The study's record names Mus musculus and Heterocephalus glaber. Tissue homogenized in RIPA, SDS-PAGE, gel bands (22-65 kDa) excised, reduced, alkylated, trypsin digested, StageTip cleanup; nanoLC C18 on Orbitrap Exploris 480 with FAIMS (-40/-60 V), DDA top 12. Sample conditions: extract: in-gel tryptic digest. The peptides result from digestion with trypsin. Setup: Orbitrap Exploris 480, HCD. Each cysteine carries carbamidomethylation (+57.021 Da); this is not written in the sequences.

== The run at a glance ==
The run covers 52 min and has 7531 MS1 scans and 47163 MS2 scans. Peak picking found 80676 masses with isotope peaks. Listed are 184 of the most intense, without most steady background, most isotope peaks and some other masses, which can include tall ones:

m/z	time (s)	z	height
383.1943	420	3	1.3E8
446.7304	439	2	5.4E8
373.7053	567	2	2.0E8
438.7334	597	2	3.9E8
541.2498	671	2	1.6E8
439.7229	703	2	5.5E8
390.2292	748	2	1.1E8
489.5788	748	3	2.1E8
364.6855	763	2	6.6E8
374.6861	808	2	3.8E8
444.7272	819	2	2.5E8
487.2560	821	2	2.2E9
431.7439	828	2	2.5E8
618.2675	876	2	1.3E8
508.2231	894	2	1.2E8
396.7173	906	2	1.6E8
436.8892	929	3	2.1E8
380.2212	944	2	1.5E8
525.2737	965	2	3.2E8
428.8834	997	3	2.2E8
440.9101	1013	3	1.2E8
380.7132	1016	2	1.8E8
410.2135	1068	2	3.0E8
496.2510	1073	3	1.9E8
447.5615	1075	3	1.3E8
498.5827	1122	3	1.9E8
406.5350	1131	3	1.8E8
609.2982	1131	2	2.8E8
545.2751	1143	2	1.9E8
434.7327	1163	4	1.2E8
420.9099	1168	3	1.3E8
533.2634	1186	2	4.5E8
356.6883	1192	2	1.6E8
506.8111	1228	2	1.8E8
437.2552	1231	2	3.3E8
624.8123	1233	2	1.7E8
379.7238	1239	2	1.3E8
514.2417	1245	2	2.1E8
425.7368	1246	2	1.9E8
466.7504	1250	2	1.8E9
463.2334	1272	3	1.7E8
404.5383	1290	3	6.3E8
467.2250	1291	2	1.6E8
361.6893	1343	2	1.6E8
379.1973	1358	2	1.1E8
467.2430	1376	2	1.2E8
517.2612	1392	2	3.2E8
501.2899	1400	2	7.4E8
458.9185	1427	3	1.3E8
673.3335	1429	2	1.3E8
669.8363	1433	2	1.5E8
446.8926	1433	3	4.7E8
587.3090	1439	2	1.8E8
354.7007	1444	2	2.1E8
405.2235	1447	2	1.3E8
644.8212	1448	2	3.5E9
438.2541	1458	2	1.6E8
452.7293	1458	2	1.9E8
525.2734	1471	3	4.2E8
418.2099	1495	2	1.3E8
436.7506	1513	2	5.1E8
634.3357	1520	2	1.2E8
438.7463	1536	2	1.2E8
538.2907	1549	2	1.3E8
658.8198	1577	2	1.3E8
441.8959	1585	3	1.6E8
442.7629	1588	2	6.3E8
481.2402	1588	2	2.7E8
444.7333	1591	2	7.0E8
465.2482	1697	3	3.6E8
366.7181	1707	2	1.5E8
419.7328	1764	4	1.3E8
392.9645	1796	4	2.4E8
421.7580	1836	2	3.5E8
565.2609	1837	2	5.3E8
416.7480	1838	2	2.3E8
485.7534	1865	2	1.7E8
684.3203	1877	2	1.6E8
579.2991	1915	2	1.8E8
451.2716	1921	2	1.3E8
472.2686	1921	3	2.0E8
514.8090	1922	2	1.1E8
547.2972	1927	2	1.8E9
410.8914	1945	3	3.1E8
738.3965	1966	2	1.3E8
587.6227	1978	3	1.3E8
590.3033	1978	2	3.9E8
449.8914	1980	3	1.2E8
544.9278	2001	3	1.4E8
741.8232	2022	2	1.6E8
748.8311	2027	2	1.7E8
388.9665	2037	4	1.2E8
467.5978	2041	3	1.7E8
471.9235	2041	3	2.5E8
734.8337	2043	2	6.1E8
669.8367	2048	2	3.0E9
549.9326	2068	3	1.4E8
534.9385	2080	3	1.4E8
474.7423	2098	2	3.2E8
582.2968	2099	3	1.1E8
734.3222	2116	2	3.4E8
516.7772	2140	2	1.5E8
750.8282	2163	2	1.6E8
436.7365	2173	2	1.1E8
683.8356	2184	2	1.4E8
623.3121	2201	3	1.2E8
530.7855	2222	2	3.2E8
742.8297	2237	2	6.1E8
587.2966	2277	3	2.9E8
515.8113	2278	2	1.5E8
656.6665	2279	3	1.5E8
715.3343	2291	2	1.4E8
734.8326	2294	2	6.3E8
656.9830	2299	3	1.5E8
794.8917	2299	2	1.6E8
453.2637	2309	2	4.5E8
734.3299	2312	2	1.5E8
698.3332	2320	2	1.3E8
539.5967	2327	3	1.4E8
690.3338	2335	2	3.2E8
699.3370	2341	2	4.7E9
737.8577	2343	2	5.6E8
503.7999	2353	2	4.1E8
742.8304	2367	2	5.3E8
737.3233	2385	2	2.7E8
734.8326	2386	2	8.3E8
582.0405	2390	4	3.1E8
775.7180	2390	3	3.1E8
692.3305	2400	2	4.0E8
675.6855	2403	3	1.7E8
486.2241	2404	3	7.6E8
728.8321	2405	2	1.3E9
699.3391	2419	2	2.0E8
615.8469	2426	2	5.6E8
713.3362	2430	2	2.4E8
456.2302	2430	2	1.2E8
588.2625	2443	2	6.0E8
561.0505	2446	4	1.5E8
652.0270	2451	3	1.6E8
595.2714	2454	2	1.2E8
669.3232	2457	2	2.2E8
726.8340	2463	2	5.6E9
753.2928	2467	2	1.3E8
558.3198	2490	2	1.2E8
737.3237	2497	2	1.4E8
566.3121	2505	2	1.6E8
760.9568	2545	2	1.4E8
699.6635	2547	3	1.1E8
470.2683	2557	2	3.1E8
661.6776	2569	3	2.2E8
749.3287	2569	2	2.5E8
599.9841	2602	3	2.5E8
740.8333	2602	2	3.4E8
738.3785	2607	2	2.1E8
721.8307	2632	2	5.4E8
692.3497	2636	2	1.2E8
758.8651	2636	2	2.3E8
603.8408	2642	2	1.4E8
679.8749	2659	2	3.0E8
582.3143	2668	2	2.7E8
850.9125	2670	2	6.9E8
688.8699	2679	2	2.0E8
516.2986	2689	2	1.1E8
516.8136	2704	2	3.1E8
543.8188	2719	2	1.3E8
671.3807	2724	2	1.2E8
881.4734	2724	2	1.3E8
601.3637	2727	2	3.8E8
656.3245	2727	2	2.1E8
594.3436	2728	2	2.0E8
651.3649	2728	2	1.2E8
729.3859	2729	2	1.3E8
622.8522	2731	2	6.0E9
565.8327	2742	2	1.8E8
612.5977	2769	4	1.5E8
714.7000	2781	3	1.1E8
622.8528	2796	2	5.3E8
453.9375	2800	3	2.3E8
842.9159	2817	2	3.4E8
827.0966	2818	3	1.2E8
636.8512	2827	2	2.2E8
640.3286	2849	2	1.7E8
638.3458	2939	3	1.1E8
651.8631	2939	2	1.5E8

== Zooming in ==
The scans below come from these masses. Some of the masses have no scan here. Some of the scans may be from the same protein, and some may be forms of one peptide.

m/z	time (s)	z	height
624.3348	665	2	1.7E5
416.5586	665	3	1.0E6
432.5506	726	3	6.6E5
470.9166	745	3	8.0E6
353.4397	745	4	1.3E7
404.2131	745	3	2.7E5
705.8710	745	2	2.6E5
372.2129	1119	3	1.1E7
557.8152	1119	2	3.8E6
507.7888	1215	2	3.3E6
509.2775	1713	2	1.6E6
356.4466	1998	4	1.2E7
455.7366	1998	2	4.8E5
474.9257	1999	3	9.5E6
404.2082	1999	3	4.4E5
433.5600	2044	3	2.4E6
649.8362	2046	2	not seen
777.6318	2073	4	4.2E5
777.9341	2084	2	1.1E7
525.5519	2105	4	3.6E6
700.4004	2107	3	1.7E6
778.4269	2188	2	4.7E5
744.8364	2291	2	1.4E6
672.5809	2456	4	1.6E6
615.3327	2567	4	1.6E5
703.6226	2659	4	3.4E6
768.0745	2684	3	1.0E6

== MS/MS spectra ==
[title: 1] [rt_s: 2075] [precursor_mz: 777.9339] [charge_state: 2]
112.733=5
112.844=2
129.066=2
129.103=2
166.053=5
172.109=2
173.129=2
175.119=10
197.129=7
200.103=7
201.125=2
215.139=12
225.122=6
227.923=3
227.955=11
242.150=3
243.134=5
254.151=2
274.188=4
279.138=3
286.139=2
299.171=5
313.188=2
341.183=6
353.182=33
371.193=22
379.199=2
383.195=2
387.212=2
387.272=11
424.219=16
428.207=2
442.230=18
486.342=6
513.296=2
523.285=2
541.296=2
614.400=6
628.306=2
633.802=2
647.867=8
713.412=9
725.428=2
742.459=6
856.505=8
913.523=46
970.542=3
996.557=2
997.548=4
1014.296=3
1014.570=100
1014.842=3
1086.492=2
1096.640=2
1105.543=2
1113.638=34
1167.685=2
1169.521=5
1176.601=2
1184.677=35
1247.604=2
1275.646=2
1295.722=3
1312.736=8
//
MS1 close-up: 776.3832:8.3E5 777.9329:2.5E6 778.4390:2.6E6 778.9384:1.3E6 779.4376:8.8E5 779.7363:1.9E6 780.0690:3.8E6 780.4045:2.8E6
Proposed sequence: EIQAVTGNQQVLVR
Est. probability: 99%
Source protein: NADP-retinol dehydrogenase (Rdh11, A0AAX6S420, Heterocephalus glaber)
Annotation: 1014.570 y(9); 913.523 y(8); 1184.677 y(11); 1113.638 y(10); 353.182 b(3)-H2O; 371.193 b(3); 442.230 b(4); 424.219 b(4)-H2O; 215.139 a(2); 387.272 y(3); 175.119 y(1); 713.412 y(13) 2+; 856.505 y(7); 647.867 y(12)-H2O 2+; 1312.736 y(12); 200.103 int QA; 614.400 y(5); 742.459 y(6); 486.342 y(4); 225.122 b(2)-H2O; 299.171 int QAV; 243.134 b(2); 274.188 y(2); 997.548 y(9)-NH3; 242.150 int IQ; 172.109 int QA-CO; 541.296 b(5); 313.188 int IQA; 523.285 b(5)-H2O; 725.428 y(6)-NH3; 996.557 y(9)-H2O; 201.125 int VT; 173.129 int VT-CO

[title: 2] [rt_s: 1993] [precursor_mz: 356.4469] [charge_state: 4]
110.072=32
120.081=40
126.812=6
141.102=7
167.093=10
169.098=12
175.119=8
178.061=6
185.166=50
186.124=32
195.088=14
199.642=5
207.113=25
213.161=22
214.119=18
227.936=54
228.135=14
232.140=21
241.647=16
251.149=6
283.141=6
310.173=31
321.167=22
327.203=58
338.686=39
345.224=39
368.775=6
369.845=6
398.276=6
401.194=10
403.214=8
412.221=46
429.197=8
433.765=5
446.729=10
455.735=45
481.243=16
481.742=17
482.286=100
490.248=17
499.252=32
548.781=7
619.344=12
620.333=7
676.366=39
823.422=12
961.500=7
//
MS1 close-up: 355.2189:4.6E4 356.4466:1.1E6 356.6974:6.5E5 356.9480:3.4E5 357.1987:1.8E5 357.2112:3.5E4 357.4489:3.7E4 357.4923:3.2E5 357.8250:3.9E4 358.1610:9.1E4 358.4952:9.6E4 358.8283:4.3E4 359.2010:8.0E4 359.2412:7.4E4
Proposed sequence: VINVSSFGHHLGR
Est. probability: 99%
Source protein: NADP-retinol dehydrogenase (Rdh11, A0AAX6S420, Heterocephalus glaber)
Annotation: 482.286 y(4); 327.203 b(3); 185.166 a(2); 412.221 y(7) 2+; 455.735 y(8) 2+; 120.081 F immonium; 345.224 y(3); 338.686 y(6) 2+; 676.366 y(6); 110.072 H immonium; 499.252 y(9) 2+; 186.124 int NV-CO; 310.173 y(5) 2+; 213.161 b(2); 232.140 y(2); 214.119 int NV; 490.248 y(9)-H2O 2+; 241.647 y(4) 2+; 195.088 int GH; 228.135 int IN; 619.344 y(5); 446.729 y(8)-H2O 2+; 167.093 int GH-CO; 175.119 y(1); 548.781 y(10) 2+; 251.149 int HL

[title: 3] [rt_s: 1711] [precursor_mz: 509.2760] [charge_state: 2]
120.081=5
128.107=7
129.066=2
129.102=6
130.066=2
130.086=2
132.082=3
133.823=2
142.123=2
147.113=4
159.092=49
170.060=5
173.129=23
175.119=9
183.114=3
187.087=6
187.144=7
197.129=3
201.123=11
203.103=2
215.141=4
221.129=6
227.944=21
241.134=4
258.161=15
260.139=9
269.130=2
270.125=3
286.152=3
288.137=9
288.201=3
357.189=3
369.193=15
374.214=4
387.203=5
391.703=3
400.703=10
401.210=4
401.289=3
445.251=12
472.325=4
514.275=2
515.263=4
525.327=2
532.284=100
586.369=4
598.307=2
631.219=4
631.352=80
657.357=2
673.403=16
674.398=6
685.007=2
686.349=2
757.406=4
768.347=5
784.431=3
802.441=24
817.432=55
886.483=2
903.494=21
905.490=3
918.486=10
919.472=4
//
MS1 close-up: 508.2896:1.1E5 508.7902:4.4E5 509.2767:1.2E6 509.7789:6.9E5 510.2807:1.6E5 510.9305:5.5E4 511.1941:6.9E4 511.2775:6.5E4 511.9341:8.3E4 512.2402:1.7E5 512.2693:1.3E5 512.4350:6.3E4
Proposed sequence: VTWVSAQAR
Est. probability: 90%
Source protein: NADP-retinol dehydrogenase (Rdh11, A0AAX6S420, Heterocephalus glaber)
Annotation: 532.284 y(5); 631.352 y(6); 817.432 y(7); 159.092 W immonium; 173.129 a(2); 369.193 b(3)-H2O; 445.251 y(4); 201.123 b(2); 918.486 y(8); 400.703 y(7)-NH3 2+; 288.137 int TW; 175.119 y(1); 260.139 int TW-CO; 387.203 b(3); 515.263 y(5)-NH3; 374.214 y(3); 357.189 y(3)-NH3; 270.125 int TW-H2O; 183.114 b(2)-H2O; 514.275 y(5)-H2O

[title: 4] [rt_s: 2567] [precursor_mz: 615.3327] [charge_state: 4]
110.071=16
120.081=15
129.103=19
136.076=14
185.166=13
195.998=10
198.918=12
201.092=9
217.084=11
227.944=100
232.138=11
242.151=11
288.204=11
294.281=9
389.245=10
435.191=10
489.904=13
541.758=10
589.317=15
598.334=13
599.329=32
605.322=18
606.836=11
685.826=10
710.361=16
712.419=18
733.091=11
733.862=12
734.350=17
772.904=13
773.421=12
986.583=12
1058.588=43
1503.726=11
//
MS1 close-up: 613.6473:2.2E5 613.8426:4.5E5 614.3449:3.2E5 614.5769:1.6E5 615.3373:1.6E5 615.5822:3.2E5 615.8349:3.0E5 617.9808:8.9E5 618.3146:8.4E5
Proposed sequence: RLQGSGITTYSVHPGSVISELTR
Est. probability: 90%
Source protein: NADP-retinol dehydrogenase (Rdh11, A0AAX6S420, Heterocephalus glaber)
Annotation: 1058.588 y(10); 599.329 b(6); 605.322 y(5); 712.419 b(7); 110.071 H immonium; 589.317 y(11)-H2O 2+; 136.076 Y immonium; 772.904 y(14) 2+; 598.334 y(11) 2+; 389.245 y(3)

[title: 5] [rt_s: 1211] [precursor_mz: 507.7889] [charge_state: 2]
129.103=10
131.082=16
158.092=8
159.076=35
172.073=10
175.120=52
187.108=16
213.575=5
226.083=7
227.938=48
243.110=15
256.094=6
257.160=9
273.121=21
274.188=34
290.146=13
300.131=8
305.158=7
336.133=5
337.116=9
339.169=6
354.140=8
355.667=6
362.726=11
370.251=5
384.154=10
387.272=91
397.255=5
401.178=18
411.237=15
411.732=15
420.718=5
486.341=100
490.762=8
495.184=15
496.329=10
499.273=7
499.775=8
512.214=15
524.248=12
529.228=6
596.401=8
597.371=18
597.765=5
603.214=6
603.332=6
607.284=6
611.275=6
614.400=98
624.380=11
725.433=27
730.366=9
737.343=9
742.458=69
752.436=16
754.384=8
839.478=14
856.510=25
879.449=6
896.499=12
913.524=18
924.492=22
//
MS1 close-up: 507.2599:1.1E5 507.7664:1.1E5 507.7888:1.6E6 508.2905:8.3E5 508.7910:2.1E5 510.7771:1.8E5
Relative to scan 1, this peptide measures about 540.29 Da lighter. Shared peaks include scan 1's y(1), y(2), y(3), y(4), y(5), y(6) and y(8).
Proposed sequence: TGNQQVLVR
Est. probability: 99%
Source protein: NADP-retinol dehydrogenase (Rdh11, A0AAX6S420, Heterocephalus glaber)
Annotation: 486.341 y(4); 614.400 y(5); 387.272 y(3); 742.458 y(6); 175.120 y(1); 159.076 b(2); 274.188 y(2); 725.433 y(6)-NH3; 273.121 b(3); 913.524 y(8); 401.178 b(4); 597.371 y(5)-NH3; 131.082 a(2); 243.110 int NQ; 512.214 b(5)-NH3; 839.478 y(7)-NH3; 896.499 y(8)-NH3; 172.073 int GN; 384.154 b(4)-NH3; 257.160 y(2)-NH3; 300.131 int GNQ; 158.092 y(1)-NH3; 499.775 precursor-NH3 2+ M+1; 499.273 precursor-NH3 2+; 256.094 b(3)-NH3; 611.275 b(6)-NH3

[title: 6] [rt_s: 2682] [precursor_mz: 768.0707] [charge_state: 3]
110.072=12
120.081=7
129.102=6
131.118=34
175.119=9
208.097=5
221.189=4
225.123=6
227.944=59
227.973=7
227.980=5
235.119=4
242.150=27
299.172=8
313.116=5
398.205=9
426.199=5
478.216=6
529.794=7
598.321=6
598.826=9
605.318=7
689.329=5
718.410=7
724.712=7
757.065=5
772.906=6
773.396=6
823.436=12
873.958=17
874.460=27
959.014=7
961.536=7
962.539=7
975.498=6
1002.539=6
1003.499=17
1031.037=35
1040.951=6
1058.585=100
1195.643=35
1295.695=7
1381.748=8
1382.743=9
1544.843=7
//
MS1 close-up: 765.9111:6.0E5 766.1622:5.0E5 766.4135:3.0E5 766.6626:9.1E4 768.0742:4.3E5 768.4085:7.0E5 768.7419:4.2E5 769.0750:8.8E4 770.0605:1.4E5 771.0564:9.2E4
Against scan 4, this peptide measures about 156.11 Da lighter. Recurring here: scan 4's y(5), y(10), y(11) 2+ and y(14) 2+.
Proposed sequence: LQGSGITTYSVHPGSVISELTR
Est. probability: 99%
Source protein: NADP-retinol dehydrogenase (Rdh11, A0AAX6S420, Heterocephalus glaber)
Annotation: 1058.585 y(10); 1195.643 y(11); 1031.037 y(20) 2+; 242.150 b(2); 874.460 y(16) 2+ M+1; 873.958 y(16) 2+; 110.072 H immonium; 823.436 y(15) 2+; 1382.743 y(13) M+1; 175.119 y(1); 598.826 y(11) 2+ M+1; 299.172 b(3); 1381.748 y(13); 529.794 y(10) 2+; 718.410 y(6); 962.539 y(9) M+1; 959.014 y(18) 2+; 961.536 y(9); 605.318 y(5); 772.906 y(14) 2+; 598.321 y(11) 2+; 225.123 b(2)-NH3; 1002.539 y(19) 2+; 426.199 b(5)-NH3; 235.119 int HP

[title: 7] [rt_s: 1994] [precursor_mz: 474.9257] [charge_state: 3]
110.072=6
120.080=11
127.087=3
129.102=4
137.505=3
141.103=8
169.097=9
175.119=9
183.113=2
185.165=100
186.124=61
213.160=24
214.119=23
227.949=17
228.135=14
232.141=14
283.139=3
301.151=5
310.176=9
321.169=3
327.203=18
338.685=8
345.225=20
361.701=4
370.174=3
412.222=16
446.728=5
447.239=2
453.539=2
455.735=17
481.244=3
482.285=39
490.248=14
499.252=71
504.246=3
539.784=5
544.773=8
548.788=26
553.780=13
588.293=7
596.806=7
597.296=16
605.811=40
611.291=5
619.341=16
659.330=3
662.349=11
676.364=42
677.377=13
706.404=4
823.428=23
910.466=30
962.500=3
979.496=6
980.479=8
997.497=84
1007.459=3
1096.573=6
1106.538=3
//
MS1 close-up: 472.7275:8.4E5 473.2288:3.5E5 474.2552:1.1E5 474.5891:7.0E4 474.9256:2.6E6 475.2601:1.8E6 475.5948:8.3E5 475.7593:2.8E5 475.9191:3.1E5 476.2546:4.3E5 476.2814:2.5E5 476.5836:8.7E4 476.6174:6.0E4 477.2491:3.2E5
Same neutral mass as scan 2, at another charge and at about the same time. Shared peaks include scan 2's y(5), y(5) 2+, y(6), y(6) 2+, y(7) 2+, y(8) 2+, y(9) 2+ and y(10) 2+.
Proposed sequence: VINVSSFGHHLGR
Est. probability: 99%
Source protein: NADP-retinol dehydrogenase (Rdh11, A0AAX6S420, Heterocephalus glaber)
Annotation: 185.165 a(2); 997.497 y(9); 499.252 y(9) 2+; 186.124 int NV-CO; 676.364 y(6); 605.811 y(11) 2+; 482.285 y(4); 910.466 y(8); 548.788 y(10) 2+; 213.160 b(2); 214.119 int NV; 823.428 y(7); 345.225 y(3); 327.203 b(3); 455.735 y(8) 2+; 619.341 y(5); 412.222 y(7) 2+; 597.296 y(11)-NH3 2+; 490.248 y(9)-H2O 2+; 232.141 y(2); 228.135 int IN; 120.080 F immonium; 662.349 y(12) 2+; 310.176 y(5) 2+; 175.119 y(1); 980.479 y(9)-NH3; 338.685 y(6) 2+; 596.806 y(11)-H2O 2+; 979.496 y(9)-H2O; 1096.573 y(10); 110.072 H immonium; 301.151 int NVS; 446.728 y(8)-H2O 2+; 283.139 int NVS-H2O

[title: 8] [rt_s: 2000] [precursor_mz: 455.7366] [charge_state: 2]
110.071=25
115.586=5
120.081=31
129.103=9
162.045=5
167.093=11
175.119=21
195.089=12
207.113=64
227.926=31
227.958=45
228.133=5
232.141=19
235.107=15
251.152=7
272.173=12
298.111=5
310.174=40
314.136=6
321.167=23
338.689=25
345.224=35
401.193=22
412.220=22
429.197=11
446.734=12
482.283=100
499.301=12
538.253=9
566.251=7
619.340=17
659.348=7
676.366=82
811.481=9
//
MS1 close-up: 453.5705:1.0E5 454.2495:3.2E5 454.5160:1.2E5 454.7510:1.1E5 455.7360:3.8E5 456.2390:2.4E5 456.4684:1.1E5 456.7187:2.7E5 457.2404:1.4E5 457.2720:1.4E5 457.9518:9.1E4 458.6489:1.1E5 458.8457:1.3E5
Compared with scan 7, the neutral mass is about 512.30 Da lighter. The two peak together, so the shorter may have broken off the longer in the ion source. Shared peaks include scan 7's y(2), y(3), y(4), y(5), y(5) 2+, y(6), y(6) 2+ and y(7) 2+.
Proposed sequence: SFGHHLGR
Est. probability: 99%
Source protein: NADP-retinol dehydrogenase (Rdh11, A0AAX6S420, Heterocephalus glaber)
Annotation: 482.283 y(4); 676.366 y(6); 207.113 a(2); 310.174 y(5) 2+; 345.224 y(3); 120.081 F immonium; 338.689 y(6) 2+; 110.071 H immonium; 412.220 y(7) 2+; 175.119 y(1); 232.141 y(2); 619.340 y(5); 235.107 b(2); 446.734 precursor-H2O 2+; 195.089 int GH; 167.093 int GH-CO; 538.253 a(5); 566.251 b(5); 659.348 y(6)-NH3; 251.152 int HL

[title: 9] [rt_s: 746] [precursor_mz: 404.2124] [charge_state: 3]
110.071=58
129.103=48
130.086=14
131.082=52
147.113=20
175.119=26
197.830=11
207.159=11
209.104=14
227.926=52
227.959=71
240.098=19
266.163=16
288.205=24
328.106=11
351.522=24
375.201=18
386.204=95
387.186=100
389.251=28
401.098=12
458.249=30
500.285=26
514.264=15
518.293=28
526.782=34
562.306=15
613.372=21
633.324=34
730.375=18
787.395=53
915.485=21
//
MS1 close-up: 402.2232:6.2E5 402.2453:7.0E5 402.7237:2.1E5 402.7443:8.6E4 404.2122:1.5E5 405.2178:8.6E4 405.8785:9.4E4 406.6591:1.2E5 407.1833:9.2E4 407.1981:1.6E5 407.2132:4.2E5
Proposed sequence: SAHKGPDETLR
Est. probability: 99%
Source protein: Bifunctional phosphoribosylaminoimidazole carboxylase/phosphoribosylaminoimidazole succinocarboxamide synthetase (Paics, Q9DCL9, Mus musculus)
Annotation: 110.071 H immonium; 787.395 y(7); 131.082 a(2); 633.324 y(5); 526.782 y(9) 2+; 458.249 y(8) 2+; 389.251 y(3); 518.293 y(4); 175.119 y(1); 500.285 y(4)-H2O; 351.522 y(9) 3+; 288.205 y(2); 915.485 y(8); 375.201 y(10) 3+; 730.375 y(6); 266.163 int HK; 562.306 y(10) 2+; 209.104 int AH

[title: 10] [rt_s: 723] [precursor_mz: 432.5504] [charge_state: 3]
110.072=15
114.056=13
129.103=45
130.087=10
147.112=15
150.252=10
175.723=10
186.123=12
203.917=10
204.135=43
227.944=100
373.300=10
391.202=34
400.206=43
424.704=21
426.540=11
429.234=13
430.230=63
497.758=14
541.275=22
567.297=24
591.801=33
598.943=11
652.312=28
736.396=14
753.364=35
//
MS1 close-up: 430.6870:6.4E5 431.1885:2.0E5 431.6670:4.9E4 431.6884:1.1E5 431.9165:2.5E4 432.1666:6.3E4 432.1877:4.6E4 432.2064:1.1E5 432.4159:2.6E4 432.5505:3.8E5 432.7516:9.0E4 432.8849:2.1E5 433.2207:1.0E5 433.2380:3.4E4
Proposed sequence: (ac)-ATSHVRGDPEGK
Est. probability: 99%
Source protein: MIT domain-containing protein 1 (MITD1, G5BMT0, Heterocephalus glaber)
Annotation: 430.230 y(4); 129.103 y(1)-H2O; 204.135 y(2); 591.801 y(11) 2+; 541.275 y(10) 2+; 424.704 b(8)-H2O 2+; 110.072 H immonium; 147.112 y(1); 497.758 y(9) 2+; 114.056 b(1); 429.234 y(8) 2+; 186.123 y(2)-H2O; 130.087 y(1)-NH3

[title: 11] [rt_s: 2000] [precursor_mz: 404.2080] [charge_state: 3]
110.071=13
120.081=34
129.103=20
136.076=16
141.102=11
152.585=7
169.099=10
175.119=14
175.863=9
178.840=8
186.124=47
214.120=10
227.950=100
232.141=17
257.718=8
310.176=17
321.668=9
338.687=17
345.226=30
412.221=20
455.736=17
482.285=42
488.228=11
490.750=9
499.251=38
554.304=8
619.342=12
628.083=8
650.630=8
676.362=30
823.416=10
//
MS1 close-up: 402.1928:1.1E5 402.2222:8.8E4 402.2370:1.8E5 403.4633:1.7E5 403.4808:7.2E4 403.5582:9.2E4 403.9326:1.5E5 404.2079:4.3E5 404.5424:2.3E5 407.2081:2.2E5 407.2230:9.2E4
Compared with scan 7, the neutral mass is about 212.15 Da lighter. The two peak together, so the shorter may have broken off the longer in the ion source. Shared peaks include that scan's y(4), y(5), y(5) 2+, y(6), y(6) 2+, y(7) 2+, y(8) 2+ and y(9) 2+.
Proposed sequence: NVSSFGHHLGR
Est. probability: 99%
Source protein: NADP-retinol dehydrogenase (Rdh11, A0AAX6S420, Heterocephalus glaber)
Annotation: 186.124 a(2); 482.285 y(4); 499.251 y(9) 2+; 120.081 F immonium; 676.362 y(6); 345.226 y(3); 412.221 y(7) 2+; 455.736 y(8) 2+; 338.687 y(6) 2+; 232.141 y(2); 310.176 y(5) 2+; 175.119 y(1); 110.071 H immonium; 619.342 y(5); 214.120 b(2)

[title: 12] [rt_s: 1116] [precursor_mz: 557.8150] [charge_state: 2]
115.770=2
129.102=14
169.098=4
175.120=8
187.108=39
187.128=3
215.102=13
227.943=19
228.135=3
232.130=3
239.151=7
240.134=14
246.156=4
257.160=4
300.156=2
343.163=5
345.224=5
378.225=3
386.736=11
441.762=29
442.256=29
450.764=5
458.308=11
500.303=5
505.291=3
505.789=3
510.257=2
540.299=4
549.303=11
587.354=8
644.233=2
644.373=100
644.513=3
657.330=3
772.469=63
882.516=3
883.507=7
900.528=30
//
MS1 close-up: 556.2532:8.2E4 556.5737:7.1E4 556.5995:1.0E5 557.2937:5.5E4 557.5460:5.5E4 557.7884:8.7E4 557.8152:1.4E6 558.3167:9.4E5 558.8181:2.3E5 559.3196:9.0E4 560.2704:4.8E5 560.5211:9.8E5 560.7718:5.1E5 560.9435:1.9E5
Proposed sequence: DVQKGELVAR
Est. probability: 99%
Source protein: NADP-retinol dehydrogenase (Rdh11, A0AAX6S420, Heterocephalus glaber)
Annotation: 644.373 y(6); 772.469 y(7); 187.108 a(2); 900.528 y(8); 442.256 y(8)-NH3 2+; 441.762 y(8)-H2O 2+; 215.102 b(2); 549.303 precursor-NH3 2+; 458.308 y(4); 386.736 y(7) 2+; 587.354 y(5); 175.120 y(1); 883.507 y(8)-NH3; 450.764 y(8) 2+; 343.163 b(3); 500.303 y(9) 2+; 345.224 y(3); 246.156 y(2); 257.160 int QK; 378.225 y(7)-NH3 2+; 657.330 b(6); 882.516 y(8)-H2O; 228.135 int VQ; 300.156 int GEL

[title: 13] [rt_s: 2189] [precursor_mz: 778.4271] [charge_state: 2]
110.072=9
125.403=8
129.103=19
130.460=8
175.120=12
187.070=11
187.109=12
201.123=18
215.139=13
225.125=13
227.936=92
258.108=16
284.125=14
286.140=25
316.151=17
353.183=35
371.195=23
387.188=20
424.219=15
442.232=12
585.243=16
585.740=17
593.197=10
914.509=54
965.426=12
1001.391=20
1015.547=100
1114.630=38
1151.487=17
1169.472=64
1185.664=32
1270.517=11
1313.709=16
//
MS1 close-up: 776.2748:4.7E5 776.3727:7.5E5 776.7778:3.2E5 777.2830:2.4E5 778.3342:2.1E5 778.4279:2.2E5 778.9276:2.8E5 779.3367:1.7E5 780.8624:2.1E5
Proposed sequence: EIQAVTGN(deam)QQVLVR
Est. probability: 30%
Other candidates: EIQAVTGNQQ(deam)VLVR (25%); EIQAVTGNQ(deam)QVLVR (25%)
Too few site-determining ions to place the modification firmly.
Source protein: NADP-retinol dehydrogenase (Rdh11, A0AAX6S420, Heterocephalus glaber)
Annotation for the leading candidate: 1015.547 y(9); 914.509 y(8); 1114.630 y(10); 353.183 b(3)-H2O; 1185.664 y(11); 371.195 b(3); 201.123 int VT; 1313.709 y(12); 424.219 b(4)-H2O; 225.125 b(2)-H2O; 215.139 a(2); 175.120 y(1); 442.232 b(4)

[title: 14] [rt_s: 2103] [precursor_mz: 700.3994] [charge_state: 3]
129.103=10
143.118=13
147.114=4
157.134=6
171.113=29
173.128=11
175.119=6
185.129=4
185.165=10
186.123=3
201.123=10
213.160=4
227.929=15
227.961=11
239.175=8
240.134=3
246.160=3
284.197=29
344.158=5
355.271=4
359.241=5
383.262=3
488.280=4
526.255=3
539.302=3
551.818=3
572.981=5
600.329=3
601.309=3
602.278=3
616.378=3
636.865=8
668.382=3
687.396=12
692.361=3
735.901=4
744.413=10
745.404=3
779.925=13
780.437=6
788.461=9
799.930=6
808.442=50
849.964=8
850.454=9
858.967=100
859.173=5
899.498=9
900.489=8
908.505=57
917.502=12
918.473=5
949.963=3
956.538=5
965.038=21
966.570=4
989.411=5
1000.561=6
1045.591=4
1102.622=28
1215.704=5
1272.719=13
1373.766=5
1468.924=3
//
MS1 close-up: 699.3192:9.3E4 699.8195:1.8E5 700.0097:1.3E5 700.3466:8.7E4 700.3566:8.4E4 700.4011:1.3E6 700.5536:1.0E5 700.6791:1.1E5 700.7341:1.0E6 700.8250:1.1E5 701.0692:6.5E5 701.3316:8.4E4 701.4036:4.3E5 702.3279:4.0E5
Proposed sequence: VAIVTGANTGIGKETAKELAR
Est. probability: 99%
Source protein: NADP-retinol dehydrogenase (Rdh11, A0AAX6S420, Heterocephalus glaber)
Annotation: 858.967 y(17) 2+; 908.505 y(18) 2+; 808.442 y(16) 2+; 171.113 b(2); 284.197 b(3); 1102.622 y(10); 965.038 y(19) 2+; 1272.719 y(12); 779.925 y(15) 2+; 143.118 a(2); 687.396 y(13) 2+; 917.502 y(8); 173.128 int VT-CO; 185.165 int IV-CO; 744.413 y(14) 2+; 201.123 int VT; 850.454 y(17)-NH3 2+; 788.461 y(7); 899.498 y(8)-H2O; 849.964 y(17)-H2O 2+; 900.489 y(8)-NH3; 636.865 y(12) 2+; 799.930 y(16)-NH3 2+; 1000.561 y(20) 2+; 175.119 y(1); 157.134 int AI-CO; 956.538 y(19)-NH3 2+; 344.158 int TGAN; 1373.766 y(13); 1215.704 y(11); 359.241 y(3); 1045.591 y(9); 213.160 int IV; 735.901 y(14)-NH3 2+; 488.280 y(4); 355.271 a(4); 185.129 int AI; 246.160 y(2); 383.262 b(4); 551.818 y(10) 2+; 616.378 y(5); 186.123 int GK

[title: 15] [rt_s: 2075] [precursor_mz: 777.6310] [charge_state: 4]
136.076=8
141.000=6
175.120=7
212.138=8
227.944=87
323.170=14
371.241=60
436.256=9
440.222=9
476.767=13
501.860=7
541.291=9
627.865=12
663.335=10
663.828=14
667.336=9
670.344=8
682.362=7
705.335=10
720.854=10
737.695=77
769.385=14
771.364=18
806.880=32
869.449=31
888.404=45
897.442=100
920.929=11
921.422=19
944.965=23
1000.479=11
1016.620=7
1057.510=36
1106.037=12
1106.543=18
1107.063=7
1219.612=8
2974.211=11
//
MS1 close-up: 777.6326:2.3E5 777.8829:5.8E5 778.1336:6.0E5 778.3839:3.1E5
Proposed sequence: IRGPEESQPPQLYATDEDEAPAARDPVR
Est. probability: 90%
Source protein: Exosome complex component MTR3 (Exosc6, A0AAX6P3R7, Heterocephalus glaber)
Annotation: 897.442 b(8); 737.695 y(20) 3+; 371.241 y(3); 888.404 y(16) 2+; 1057.510 y(19) 2+; 806.880 y(15) 2+; 869.449 a(8); 944.965 y(17) 2+; 1106.543 y(20) 2+ M+1; 771.364 y(14) 2+; 323.170 int QPP; 769.385 b(7); 476.767 y(9) 2+; 1106.037 y(20) 2+; 1000.479 y(18)-NH3 2+; 663.335 y(12) 2+; 705.335 y(19) 3+; 440.222 b(8)-H2O 2+; 541.291 y(10) 2+; 436.256 int PPQL; 1219.612 b(11); 136.076 Y immonium; 175.120 y(1); 682.362 b(6)

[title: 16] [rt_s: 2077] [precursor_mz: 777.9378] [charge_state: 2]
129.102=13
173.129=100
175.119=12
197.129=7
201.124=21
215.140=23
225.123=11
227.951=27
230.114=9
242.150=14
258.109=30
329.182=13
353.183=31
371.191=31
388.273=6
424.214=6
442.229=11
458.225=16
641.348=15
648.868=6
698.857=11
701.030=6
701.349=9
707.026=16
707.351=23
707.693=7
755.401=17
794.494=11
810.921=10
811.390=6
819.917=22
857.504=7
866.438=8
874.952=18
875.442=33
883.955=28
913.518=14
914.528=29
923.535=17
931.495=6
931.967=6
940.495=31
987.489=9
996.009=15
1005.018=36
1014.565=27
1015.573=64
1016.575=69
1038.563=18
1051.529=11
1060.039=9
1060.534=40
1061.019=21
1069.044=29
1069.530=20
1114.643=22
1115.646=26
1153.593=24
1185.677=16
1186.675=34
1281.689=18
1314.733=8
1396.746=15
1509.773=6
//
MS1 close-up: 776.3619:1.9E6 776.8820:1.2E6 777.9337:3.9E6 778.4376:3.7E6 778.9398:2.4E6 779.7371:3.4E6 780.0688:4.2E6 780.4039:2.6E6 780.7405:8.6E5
Same precursor as scan 1 and at about the same time. Recurring here: that scan's b(3), b(4), y(1), y(8) and y(9).
Proposed sequence: EIQAVTGNQQVLVR
Est. probability: 99%
Source protein: NADP-retinol dehydrogenase (Rdh11, A0AAX6S420, Heterocephalus glaber)
Annotation: 353.183 b(3)-H2O; 371.191 b(3); 1014.565 y(9); 215.140 a(2); 1069.530 b(10); 1281.689 b(12); 913.518 y(8); 175.119 y(1); 1051.529 b(10)-H2O; 442.229 b(4); 225.123 b(2)-H2O; 424.214 b(4)-H2O

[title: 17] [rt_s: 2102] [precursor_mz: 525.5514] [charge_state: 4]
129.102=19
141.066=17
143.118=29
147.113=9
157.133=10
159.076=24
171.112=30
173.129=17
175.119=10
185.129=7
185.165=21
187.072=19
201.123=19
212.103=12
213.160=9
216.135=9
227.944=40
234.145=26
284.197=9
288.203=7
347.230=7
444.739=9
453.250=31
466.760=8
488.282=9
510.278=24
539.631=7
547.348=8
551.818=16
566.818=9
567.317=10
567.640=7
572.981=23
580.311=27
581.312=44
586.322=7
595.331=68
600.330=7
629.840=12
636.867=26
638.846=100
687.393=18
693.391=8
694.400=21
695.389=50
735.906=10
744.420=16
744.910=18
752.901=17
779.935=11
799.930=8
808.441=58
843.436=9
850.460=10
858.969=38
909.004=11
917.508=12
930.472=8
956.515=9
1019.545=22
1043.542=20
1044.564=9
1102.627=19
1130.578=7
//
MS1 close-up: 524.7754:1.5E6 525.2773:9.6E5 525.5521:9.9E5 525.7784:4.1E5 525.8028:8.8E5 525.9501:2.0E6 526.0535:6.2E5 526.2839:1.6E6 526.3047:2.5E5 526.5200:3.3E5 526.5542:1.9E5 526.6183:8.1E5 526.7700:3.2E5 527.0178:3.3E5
The same neutral mass as scan 14, at another charge and at about the same time. The peaks in common include that scan's y(10), y(10) 2+, y(12) 2+, y(13) 2+, y(14) 2+, y(15) 2+, y(16) 2+ and y(17) 2+.
Proposed sequence: VAIVTGANTGIGKETAKELAR
Est. probability: 99%
Source protein: NADP-retinol dehydrogenase (Rdh11, A0AAX6S420, Heterocephalus glaber)
Annotation: 808.441 y(16) 2+; 858.969 y(17) 2+; 171.112 b(2); 143.118 a(2); 636.867 y(12) 2+; 572.981 y(17) 3+; 1102.627 y(10); 687.393 y(13) 2+; 551.818 y(10) 2+; 744.420 y(14) 2+; 917.508 y(8); 779.935 y(15) 2+; 850.460 y(17)-NH3 2+; 735.906 y(14)-NH3 2+; 175.119 y(1); 488.282 y(4); 284.197 b(3); 956.515 y(19)-NH3 2+; 799.930 y(16)-NH3 2+

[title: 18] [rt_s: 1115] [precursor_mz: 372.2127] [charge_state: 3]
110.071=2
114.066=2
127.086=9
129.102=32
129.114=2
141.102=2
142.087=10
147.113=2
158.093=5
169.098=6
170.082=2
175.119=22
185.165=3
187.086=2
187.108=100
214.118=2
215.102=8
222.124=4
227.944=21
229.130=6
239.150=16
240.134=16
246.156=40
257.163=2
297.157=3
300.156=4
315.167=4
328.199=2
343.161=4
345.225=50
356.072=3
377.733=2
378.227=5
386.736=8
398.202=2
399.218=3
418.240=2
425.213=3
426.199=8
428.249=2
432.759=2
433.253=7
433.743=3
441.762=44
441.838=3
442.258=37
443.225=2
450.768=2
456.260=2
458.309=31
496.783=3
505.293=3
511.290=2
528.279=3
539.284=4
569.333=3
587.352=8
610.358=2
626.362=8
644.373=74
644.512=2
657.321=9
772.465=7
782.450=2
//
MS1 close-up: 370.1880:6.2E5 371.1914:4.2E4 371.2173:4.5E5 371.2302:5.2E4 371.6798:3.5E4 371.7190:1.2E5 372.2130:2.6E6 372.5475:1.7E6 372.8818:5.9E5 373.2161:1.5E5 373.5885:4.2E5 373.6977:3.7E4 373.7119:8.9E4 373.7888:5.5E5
The same neutral mass as scan 12, in a different charge state and at about the same time. The peaks in common include scan 12's y(2), y(3), y(4), y(5), y(6), y(7), y(7) 2+ and y(8) 2+.
Proposed sequence: DVQKGELVAR
Est. probability: 99%
Source protein: NADP-retinol dehydrogenase (Rdh11, A0AAX6S420, Heterocephalus glaber)
Annotation: 187.108 a(2); 644.373 y(6); 345.225 y(3); 441.762 y(8)-H2O 2+; 246.156 y(2); 442.258 y(8)-NH3 2+; 458.309 y(4); 175.119 y(1); 657.321 b(6); 626.362 y(6)-H2O; 386.736 y(7) 2+; 587.352 y(5); 215.102 b(2); 772.465 y(7); 229.130 y(2)-NH3; 158.093 y(1)-NH3; 378.227 y(7)-NH3 2+; 315.167 a(3); 300.156 int GEL; 343.161 b(3); 528.279 b(5); 428.249 int KGEL; 328.199 y(3)-NH3; 257.163 int QK; 443.225 int QKGE; 377.733 y(7)-H2O 2+; 129.114 R immonium; 450.768 y(8) 2+

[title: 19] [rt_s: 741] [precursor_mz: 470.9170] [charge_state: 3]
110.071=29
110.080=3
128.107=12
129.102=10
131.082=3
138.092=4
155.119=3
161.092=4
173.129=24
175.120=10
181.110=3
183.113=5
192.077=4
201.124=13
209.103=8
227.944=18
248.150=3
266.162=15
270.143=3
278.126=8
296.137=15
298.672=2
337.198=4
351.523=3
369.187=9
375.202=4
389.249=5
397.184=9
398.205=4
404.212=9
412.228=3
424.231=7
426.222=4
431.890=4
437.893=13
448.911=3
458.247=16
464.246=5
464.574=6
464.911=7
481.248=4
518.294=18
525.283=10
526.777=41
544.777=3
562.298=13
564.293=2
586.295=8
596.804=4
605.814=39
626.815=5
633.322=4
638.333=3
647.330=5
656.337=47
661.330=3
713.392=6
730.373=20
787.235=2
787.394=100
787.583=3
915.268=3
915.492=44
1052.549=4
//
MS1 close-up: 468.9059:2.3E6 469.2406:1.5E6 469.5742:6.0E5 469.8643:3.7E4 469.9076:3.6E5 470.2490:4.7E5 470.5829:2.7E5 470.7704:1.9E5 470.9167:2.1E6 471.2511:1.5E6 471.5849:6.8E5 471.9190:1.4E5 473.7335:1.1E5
Relative to scan 9, the neutral mass is about 200.11 Da heavier. The two peak together, so the shorter may have broken off the longer in the ion source. Recurring here: that scan's y(5), y(6), y(7), y(8), y(8) 2+, y(9) 2+, y(10) 2+ and y(10) 3+.
Proposed sequence: VTSAHKGPDETLR
Est. probability: 99%
Source protein: Bifunctional phosphoribosylaminoimidazole carboxylase/phosphoribosylaminoimidazole succinocarboxamide synthetase (Paics, Q9DCL9, Mus musculus)
Annotation: 787.394 y(7); 656.337 y(12) 2+; 915.492 y(8); 526.777 y(9) 2+; 605.814 y(11) 2+; 110.071 H immonium; 173.129 a(2); 730.373 y(6); 518.294 y(4); 458.247 y(8) 2+; 296.137 int SAH; 266.162 int HK; 437.893 y(12) 3+; 201.124 b(2); 562.298 y(10) 2+; 175.120 y(1); 404.212 y(11) 3+; 397.184 int TSAH; 278.126 int SAH-H2O; 209.103 int AH; 464.911 precursor-H2O 3+; 424.231 int SAHK; 389.249 y(3); 183.113 b(2)-H2O; 647.330 y(12)-H2O 2+; 633.322 y(5); 398.205 int KGPD; 337.198 int AHK; 596.804 y(11)-H2O 2+; 1052.549 y(9); 375.202 y(10) 3+; 270.143 b(3)-H2O; 181.110 int AH-CO

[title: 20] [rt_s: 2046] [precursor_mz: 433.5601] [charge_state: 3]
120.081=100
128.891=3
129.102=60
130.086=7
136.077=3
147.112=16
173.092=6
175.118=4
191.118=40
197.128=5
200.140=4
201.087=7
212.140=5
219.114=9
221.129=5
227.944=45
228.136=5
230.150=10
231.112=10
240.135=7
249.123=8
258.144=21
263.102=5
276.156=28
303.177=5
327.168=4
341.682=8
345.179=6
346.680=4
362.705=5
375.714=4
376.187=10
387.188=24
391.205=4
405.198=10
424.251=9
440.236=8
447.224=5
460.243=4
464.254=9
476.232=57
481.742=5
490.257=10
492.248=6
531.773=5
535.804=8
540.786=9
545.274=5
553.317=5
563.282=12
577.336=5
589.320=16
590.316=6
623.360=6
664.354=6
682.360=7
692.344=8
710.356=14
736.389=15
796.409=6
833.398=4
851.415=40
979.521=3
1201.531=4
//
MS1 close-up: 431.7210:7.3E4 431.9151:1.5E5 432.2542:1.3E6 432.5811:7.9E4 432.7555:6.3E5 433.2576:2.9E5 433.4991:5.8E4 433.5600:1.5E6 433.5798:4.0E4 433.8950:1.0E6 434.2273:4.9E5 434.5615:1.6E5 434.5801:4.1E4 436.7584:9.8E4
Proposed sequence: AFTKDFLAEEK
Est. probability: 99%
Source protein: NADP-retinol dehydrogenase (Rdh11, A0AAX6S420, Heterocephalus glaber)
Annotation: 120.081 F immonium; 129.102 y(1)-H2O; 476.232 y(4); 851.415 y(7); 191.118 a(2); 276.156 y(2); 387.188 y(3)-H2O; 258.144 y(2)-H2O; 147.112 y(1); 589.320 y(5); 736.389 y(6); 710.356 b(6); 563.282 b(5); 231.112 int FT-H2O; 405.198 y(3); 490.257 y(8) 2+; 376.187 int DFL; 230.150 int TK; 540.786 y(9) 2+; 219.114 b(2); 692.344 b(6)-H2O; 249.123 int FT; 682.360 a(6); 130.086 y(1)-NH3; 201.087 int AE; 345.179 int TKD; 173.092 int AE-CO; 492.248 int FTKD; 212.140 int TK-H2O; 263.102 int DF; 221.129 int FT-CO; 545.274 b(5)-H2O; 447.224 int DFLA; 481.742 y(8)-NH3 2+; 531.773 y(9)-H2O 2+; 346.680 b(6)-H2O 2+; 327.168 int TKD-H2O; 833.398 y(7)-H2O; 979.521 y(8)

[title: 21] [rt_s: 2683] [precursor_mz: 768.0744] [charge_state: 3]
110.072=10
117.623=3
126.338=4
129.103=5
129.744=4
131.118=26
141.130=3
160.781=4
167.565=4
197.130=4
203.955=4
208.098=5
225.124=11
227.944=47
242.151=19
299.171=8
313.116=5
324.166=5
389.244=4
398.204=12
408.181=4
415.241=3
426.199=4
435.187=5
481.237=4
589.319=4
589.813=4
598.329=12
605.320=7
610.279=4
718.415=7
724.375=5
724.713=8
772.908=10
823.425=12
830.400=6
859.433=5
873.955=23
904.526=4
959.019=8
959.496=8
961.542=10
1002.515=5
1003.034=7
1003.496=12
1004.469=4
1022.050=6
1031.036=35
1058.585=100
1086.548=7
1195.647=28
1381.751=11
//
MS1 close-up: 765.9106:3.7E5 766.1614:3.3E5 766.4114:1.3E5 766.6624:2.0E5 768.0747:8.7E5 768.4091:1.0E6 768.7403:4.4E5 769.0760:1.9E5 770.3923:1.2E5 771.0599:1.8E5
Same precursor as scan 6 and at about the same time. Shared peaks include that scan's y(11), y(11) 2+, y(13), y(14) 2+, y(15) 2+, y(16) 2+, y(18) 2+ and y(20) 2+.
Proposed sequence: LQGSGITTYSVHPGSVISELTR
Est. probability: 99%
Source protein: NADP-retinol dehydrogenase (Rdh11, A0AAX6S420, Heterocephalus glaber)
Annotation: 1058.585 y(10); 1031.036 y(20) 2+; 1195.647 y(11); 873.955 y(16) 2+; 242.151 b(2); 823.425 y(15) 2+; 598.329 y(11) 2+; 225.124 b(2)-NH3; 1381.751 y(13); 110.072 H immonium; 961.542 y(9); 772.908 y(14) 2+; 959.019 y(18) 2+; 299.171 b(3); 718.415 y(6); 1086.548 y(21)-NH3 2+; 605.320 y(5); 1002.515 y(19) 2+; 324.166 int SVH; 904.526 y(8); 589.813 y(11)-NH3 2+; 426.199 b(5)-NH3; 589.319 y(11)-H2O 2+; 389.244 y(3)

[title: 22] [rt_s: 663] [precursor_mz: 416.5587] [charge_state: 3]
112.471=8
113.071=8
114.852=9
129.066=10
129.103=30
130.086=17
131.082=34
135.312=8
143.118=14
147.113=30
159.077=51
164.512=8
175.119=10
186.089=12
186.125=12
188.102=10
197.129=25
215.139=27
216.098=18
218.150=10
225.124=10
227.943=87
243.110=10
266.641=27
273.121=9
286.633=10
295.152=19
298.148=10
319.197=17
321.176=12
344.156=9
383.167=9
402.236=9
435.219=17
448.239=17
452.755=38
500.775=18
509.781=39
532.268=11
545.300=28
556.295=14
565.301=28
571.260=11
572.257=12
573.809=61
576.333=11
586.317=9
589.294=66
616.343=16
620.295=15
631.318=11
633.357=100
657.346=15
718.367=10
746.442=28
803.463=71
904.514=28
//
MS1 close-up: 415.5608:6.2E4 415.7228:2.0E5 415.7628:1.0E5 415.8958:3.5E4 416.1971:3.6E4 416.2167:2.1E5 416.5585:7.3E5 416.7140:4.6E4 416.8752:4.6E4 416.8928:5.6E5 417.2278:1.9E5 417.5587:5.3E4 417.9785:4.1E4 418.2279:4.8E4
Proposed sequence: TGANTGIGKETAK
Est. probability: 99%
Source protein: NADP-retinol dehydrogenase (Rdh11, A0AAX6S420, Heterocephalus glaber)
Annotation: 633.357 y(6); 803.463 y(8); 573.809 y(12) 2+; 159.077 b(2); 509.781 y(10) 2+; 452.755 y(9) 2+; 131.082 a(2); 129.103 y(1)-H2O; 147.113 y(1); 904.514 y(9); 565.301 y(12)-NH3 2+; 545.300 y(11) 2+; 746.442 y(7); 500.775 y(10)-H2O 2+; 216.098 int NT; 319.197 y(3); 448.239 y(4); 130.086 y(1)-NH3; 186.089 int AN; 186.125 int GK; 576.333 y(5); 129.066 int GA; 188.102 int NT-CO; 243.110 int GAN; 218.150 y(2); 273.121 int NTG; 402.236 y(8) 2+; 344.156 b(4)

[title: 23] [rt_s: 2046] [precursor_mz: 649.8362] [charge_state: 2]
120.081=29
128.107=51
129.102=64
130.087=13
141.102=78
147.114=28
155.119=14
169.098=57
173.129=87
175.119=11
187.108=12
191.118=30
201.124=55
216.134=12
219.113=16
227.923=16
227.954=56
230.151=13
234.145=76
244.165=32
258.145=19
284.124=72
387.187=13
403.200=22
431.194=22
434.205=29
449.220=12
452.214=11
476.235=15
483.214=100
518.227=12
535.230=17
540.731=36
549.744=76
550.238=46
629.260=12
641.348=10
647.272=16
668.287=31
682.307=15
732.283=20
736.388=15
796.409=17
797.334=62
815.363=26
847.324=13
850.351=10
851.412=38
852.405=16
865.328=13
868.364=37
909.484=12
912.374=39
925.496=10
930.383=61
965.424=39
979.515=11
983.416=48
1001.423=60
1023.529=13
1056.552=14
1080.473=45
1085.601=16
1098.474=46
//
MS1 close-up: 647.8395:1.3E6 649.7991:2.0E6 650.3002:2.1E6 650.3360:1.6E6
The same neutral mass as scan 20, at another charge and at about the same time. Recurring here: that scan's b(2), y(1), y(4), y(6), y(7) and y(8).
Proposed sequence: AFTKDFLAEEK
Est. probability: 90%
Source protein: NADP-retinol dehydrogenase (Rdh11, A0AAX6S420, Heterocephalus glaber)
Annotation: 129.102 y(1)-H2O; 851.412 y(7); 191.118 a(2); 120.081 F immonium; 147.114 y(1); 258.145 y(2)-H2O; 219.113 b(2); 476.235 y(4); 736.388 y(6); 1023.529 b(9); 130.087 y(1)-NH3; 387.187 y(3)-H2O; 979.515 y(8)

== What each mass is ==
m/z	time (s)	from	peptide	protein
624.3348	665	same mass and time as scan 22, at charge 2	TGANTGIGKETAK	Rdh11
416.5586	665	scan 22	TGANTGIGKETAK	Rdh11
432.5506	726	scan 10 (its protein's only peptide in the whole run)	(ac)-ATSHVRGDPEGK	MITD1 (rests on one peptide)
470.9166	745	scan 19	VTSAHKGPDETLR	Paics
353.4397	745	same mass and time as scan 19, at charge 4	VTSAHKGPDETLR	Paics
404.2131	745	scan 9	SAHKGPDETLR	Paics
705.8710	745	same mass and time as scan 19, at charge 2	VTSAHKGPDETLR	Paics
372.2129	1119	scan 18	DVQKGELVAR	Rdh11
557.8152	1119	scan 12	DVQKGELVAR	Rdh11
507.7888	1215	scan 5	TGNQQVLVR	Rdh11
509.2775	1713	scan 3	VTWVSAQAR	Rdh11
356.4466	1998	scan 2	VINVSSFGHHLGR	Rdh11
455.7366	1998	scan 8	SFGHHLGR	Rdh11
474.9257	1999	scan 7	VINVSSFGHHLGR	Rdh11
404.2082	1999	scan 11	NVSSFGHHLGR	Rdh11
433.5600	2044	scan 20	AFTKDFLAEEK	Rdh11
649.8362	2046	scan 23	AFTKDFLAEEK	Rdh11
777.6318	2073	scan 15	IRGPEESQPPQLYATDEDEAPAARDPVR	Exosc6
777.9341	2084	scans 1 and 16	EIQAVTGNQQVLVR	Rdh11
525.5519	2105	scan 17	VAIVTGANTGIGKETAKELAR	Rdh11
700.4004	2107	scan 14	VAIVTGANTGIGKETAKELAR	Rdh11
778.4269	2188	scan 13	EIQAVTGN(deam)QQVLVR (site uncertain)	Rdh11
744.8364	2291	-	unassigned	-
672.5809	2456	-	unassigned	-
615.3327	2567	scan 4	RLQGSGITTYSVHPGSVISELTR	Rdh11
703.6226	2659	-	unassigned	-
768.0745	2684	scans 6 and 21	LQGSGITTYSVHPGSVISELTR	Rdh11

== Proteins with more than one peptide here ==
- Scans 1, 2, 3, 4, 5, 6, 7, 8, 11, 12, 13, 14, 16, 17, 18, 20, 21, 22 and 23: 12 peptides of NADP-retinol dehydrogenase (Rdh11, A0AAX6S420, Heterocephalus glaber). These scans cover residues 41-61, 72-95, 107-117, 170-182, 217-239 and 293-301 of its 322 residues.
- Scans 9 and 19: 2 peptides of Bifunctional phosphoribosylaminoimidazole carboxylase/phosphoribosylaminoimidazole succinocarboxamide synthetase (Paics, Q9DCL9, Mus musculus). These scans cover residues 299-311 of its 425 residues.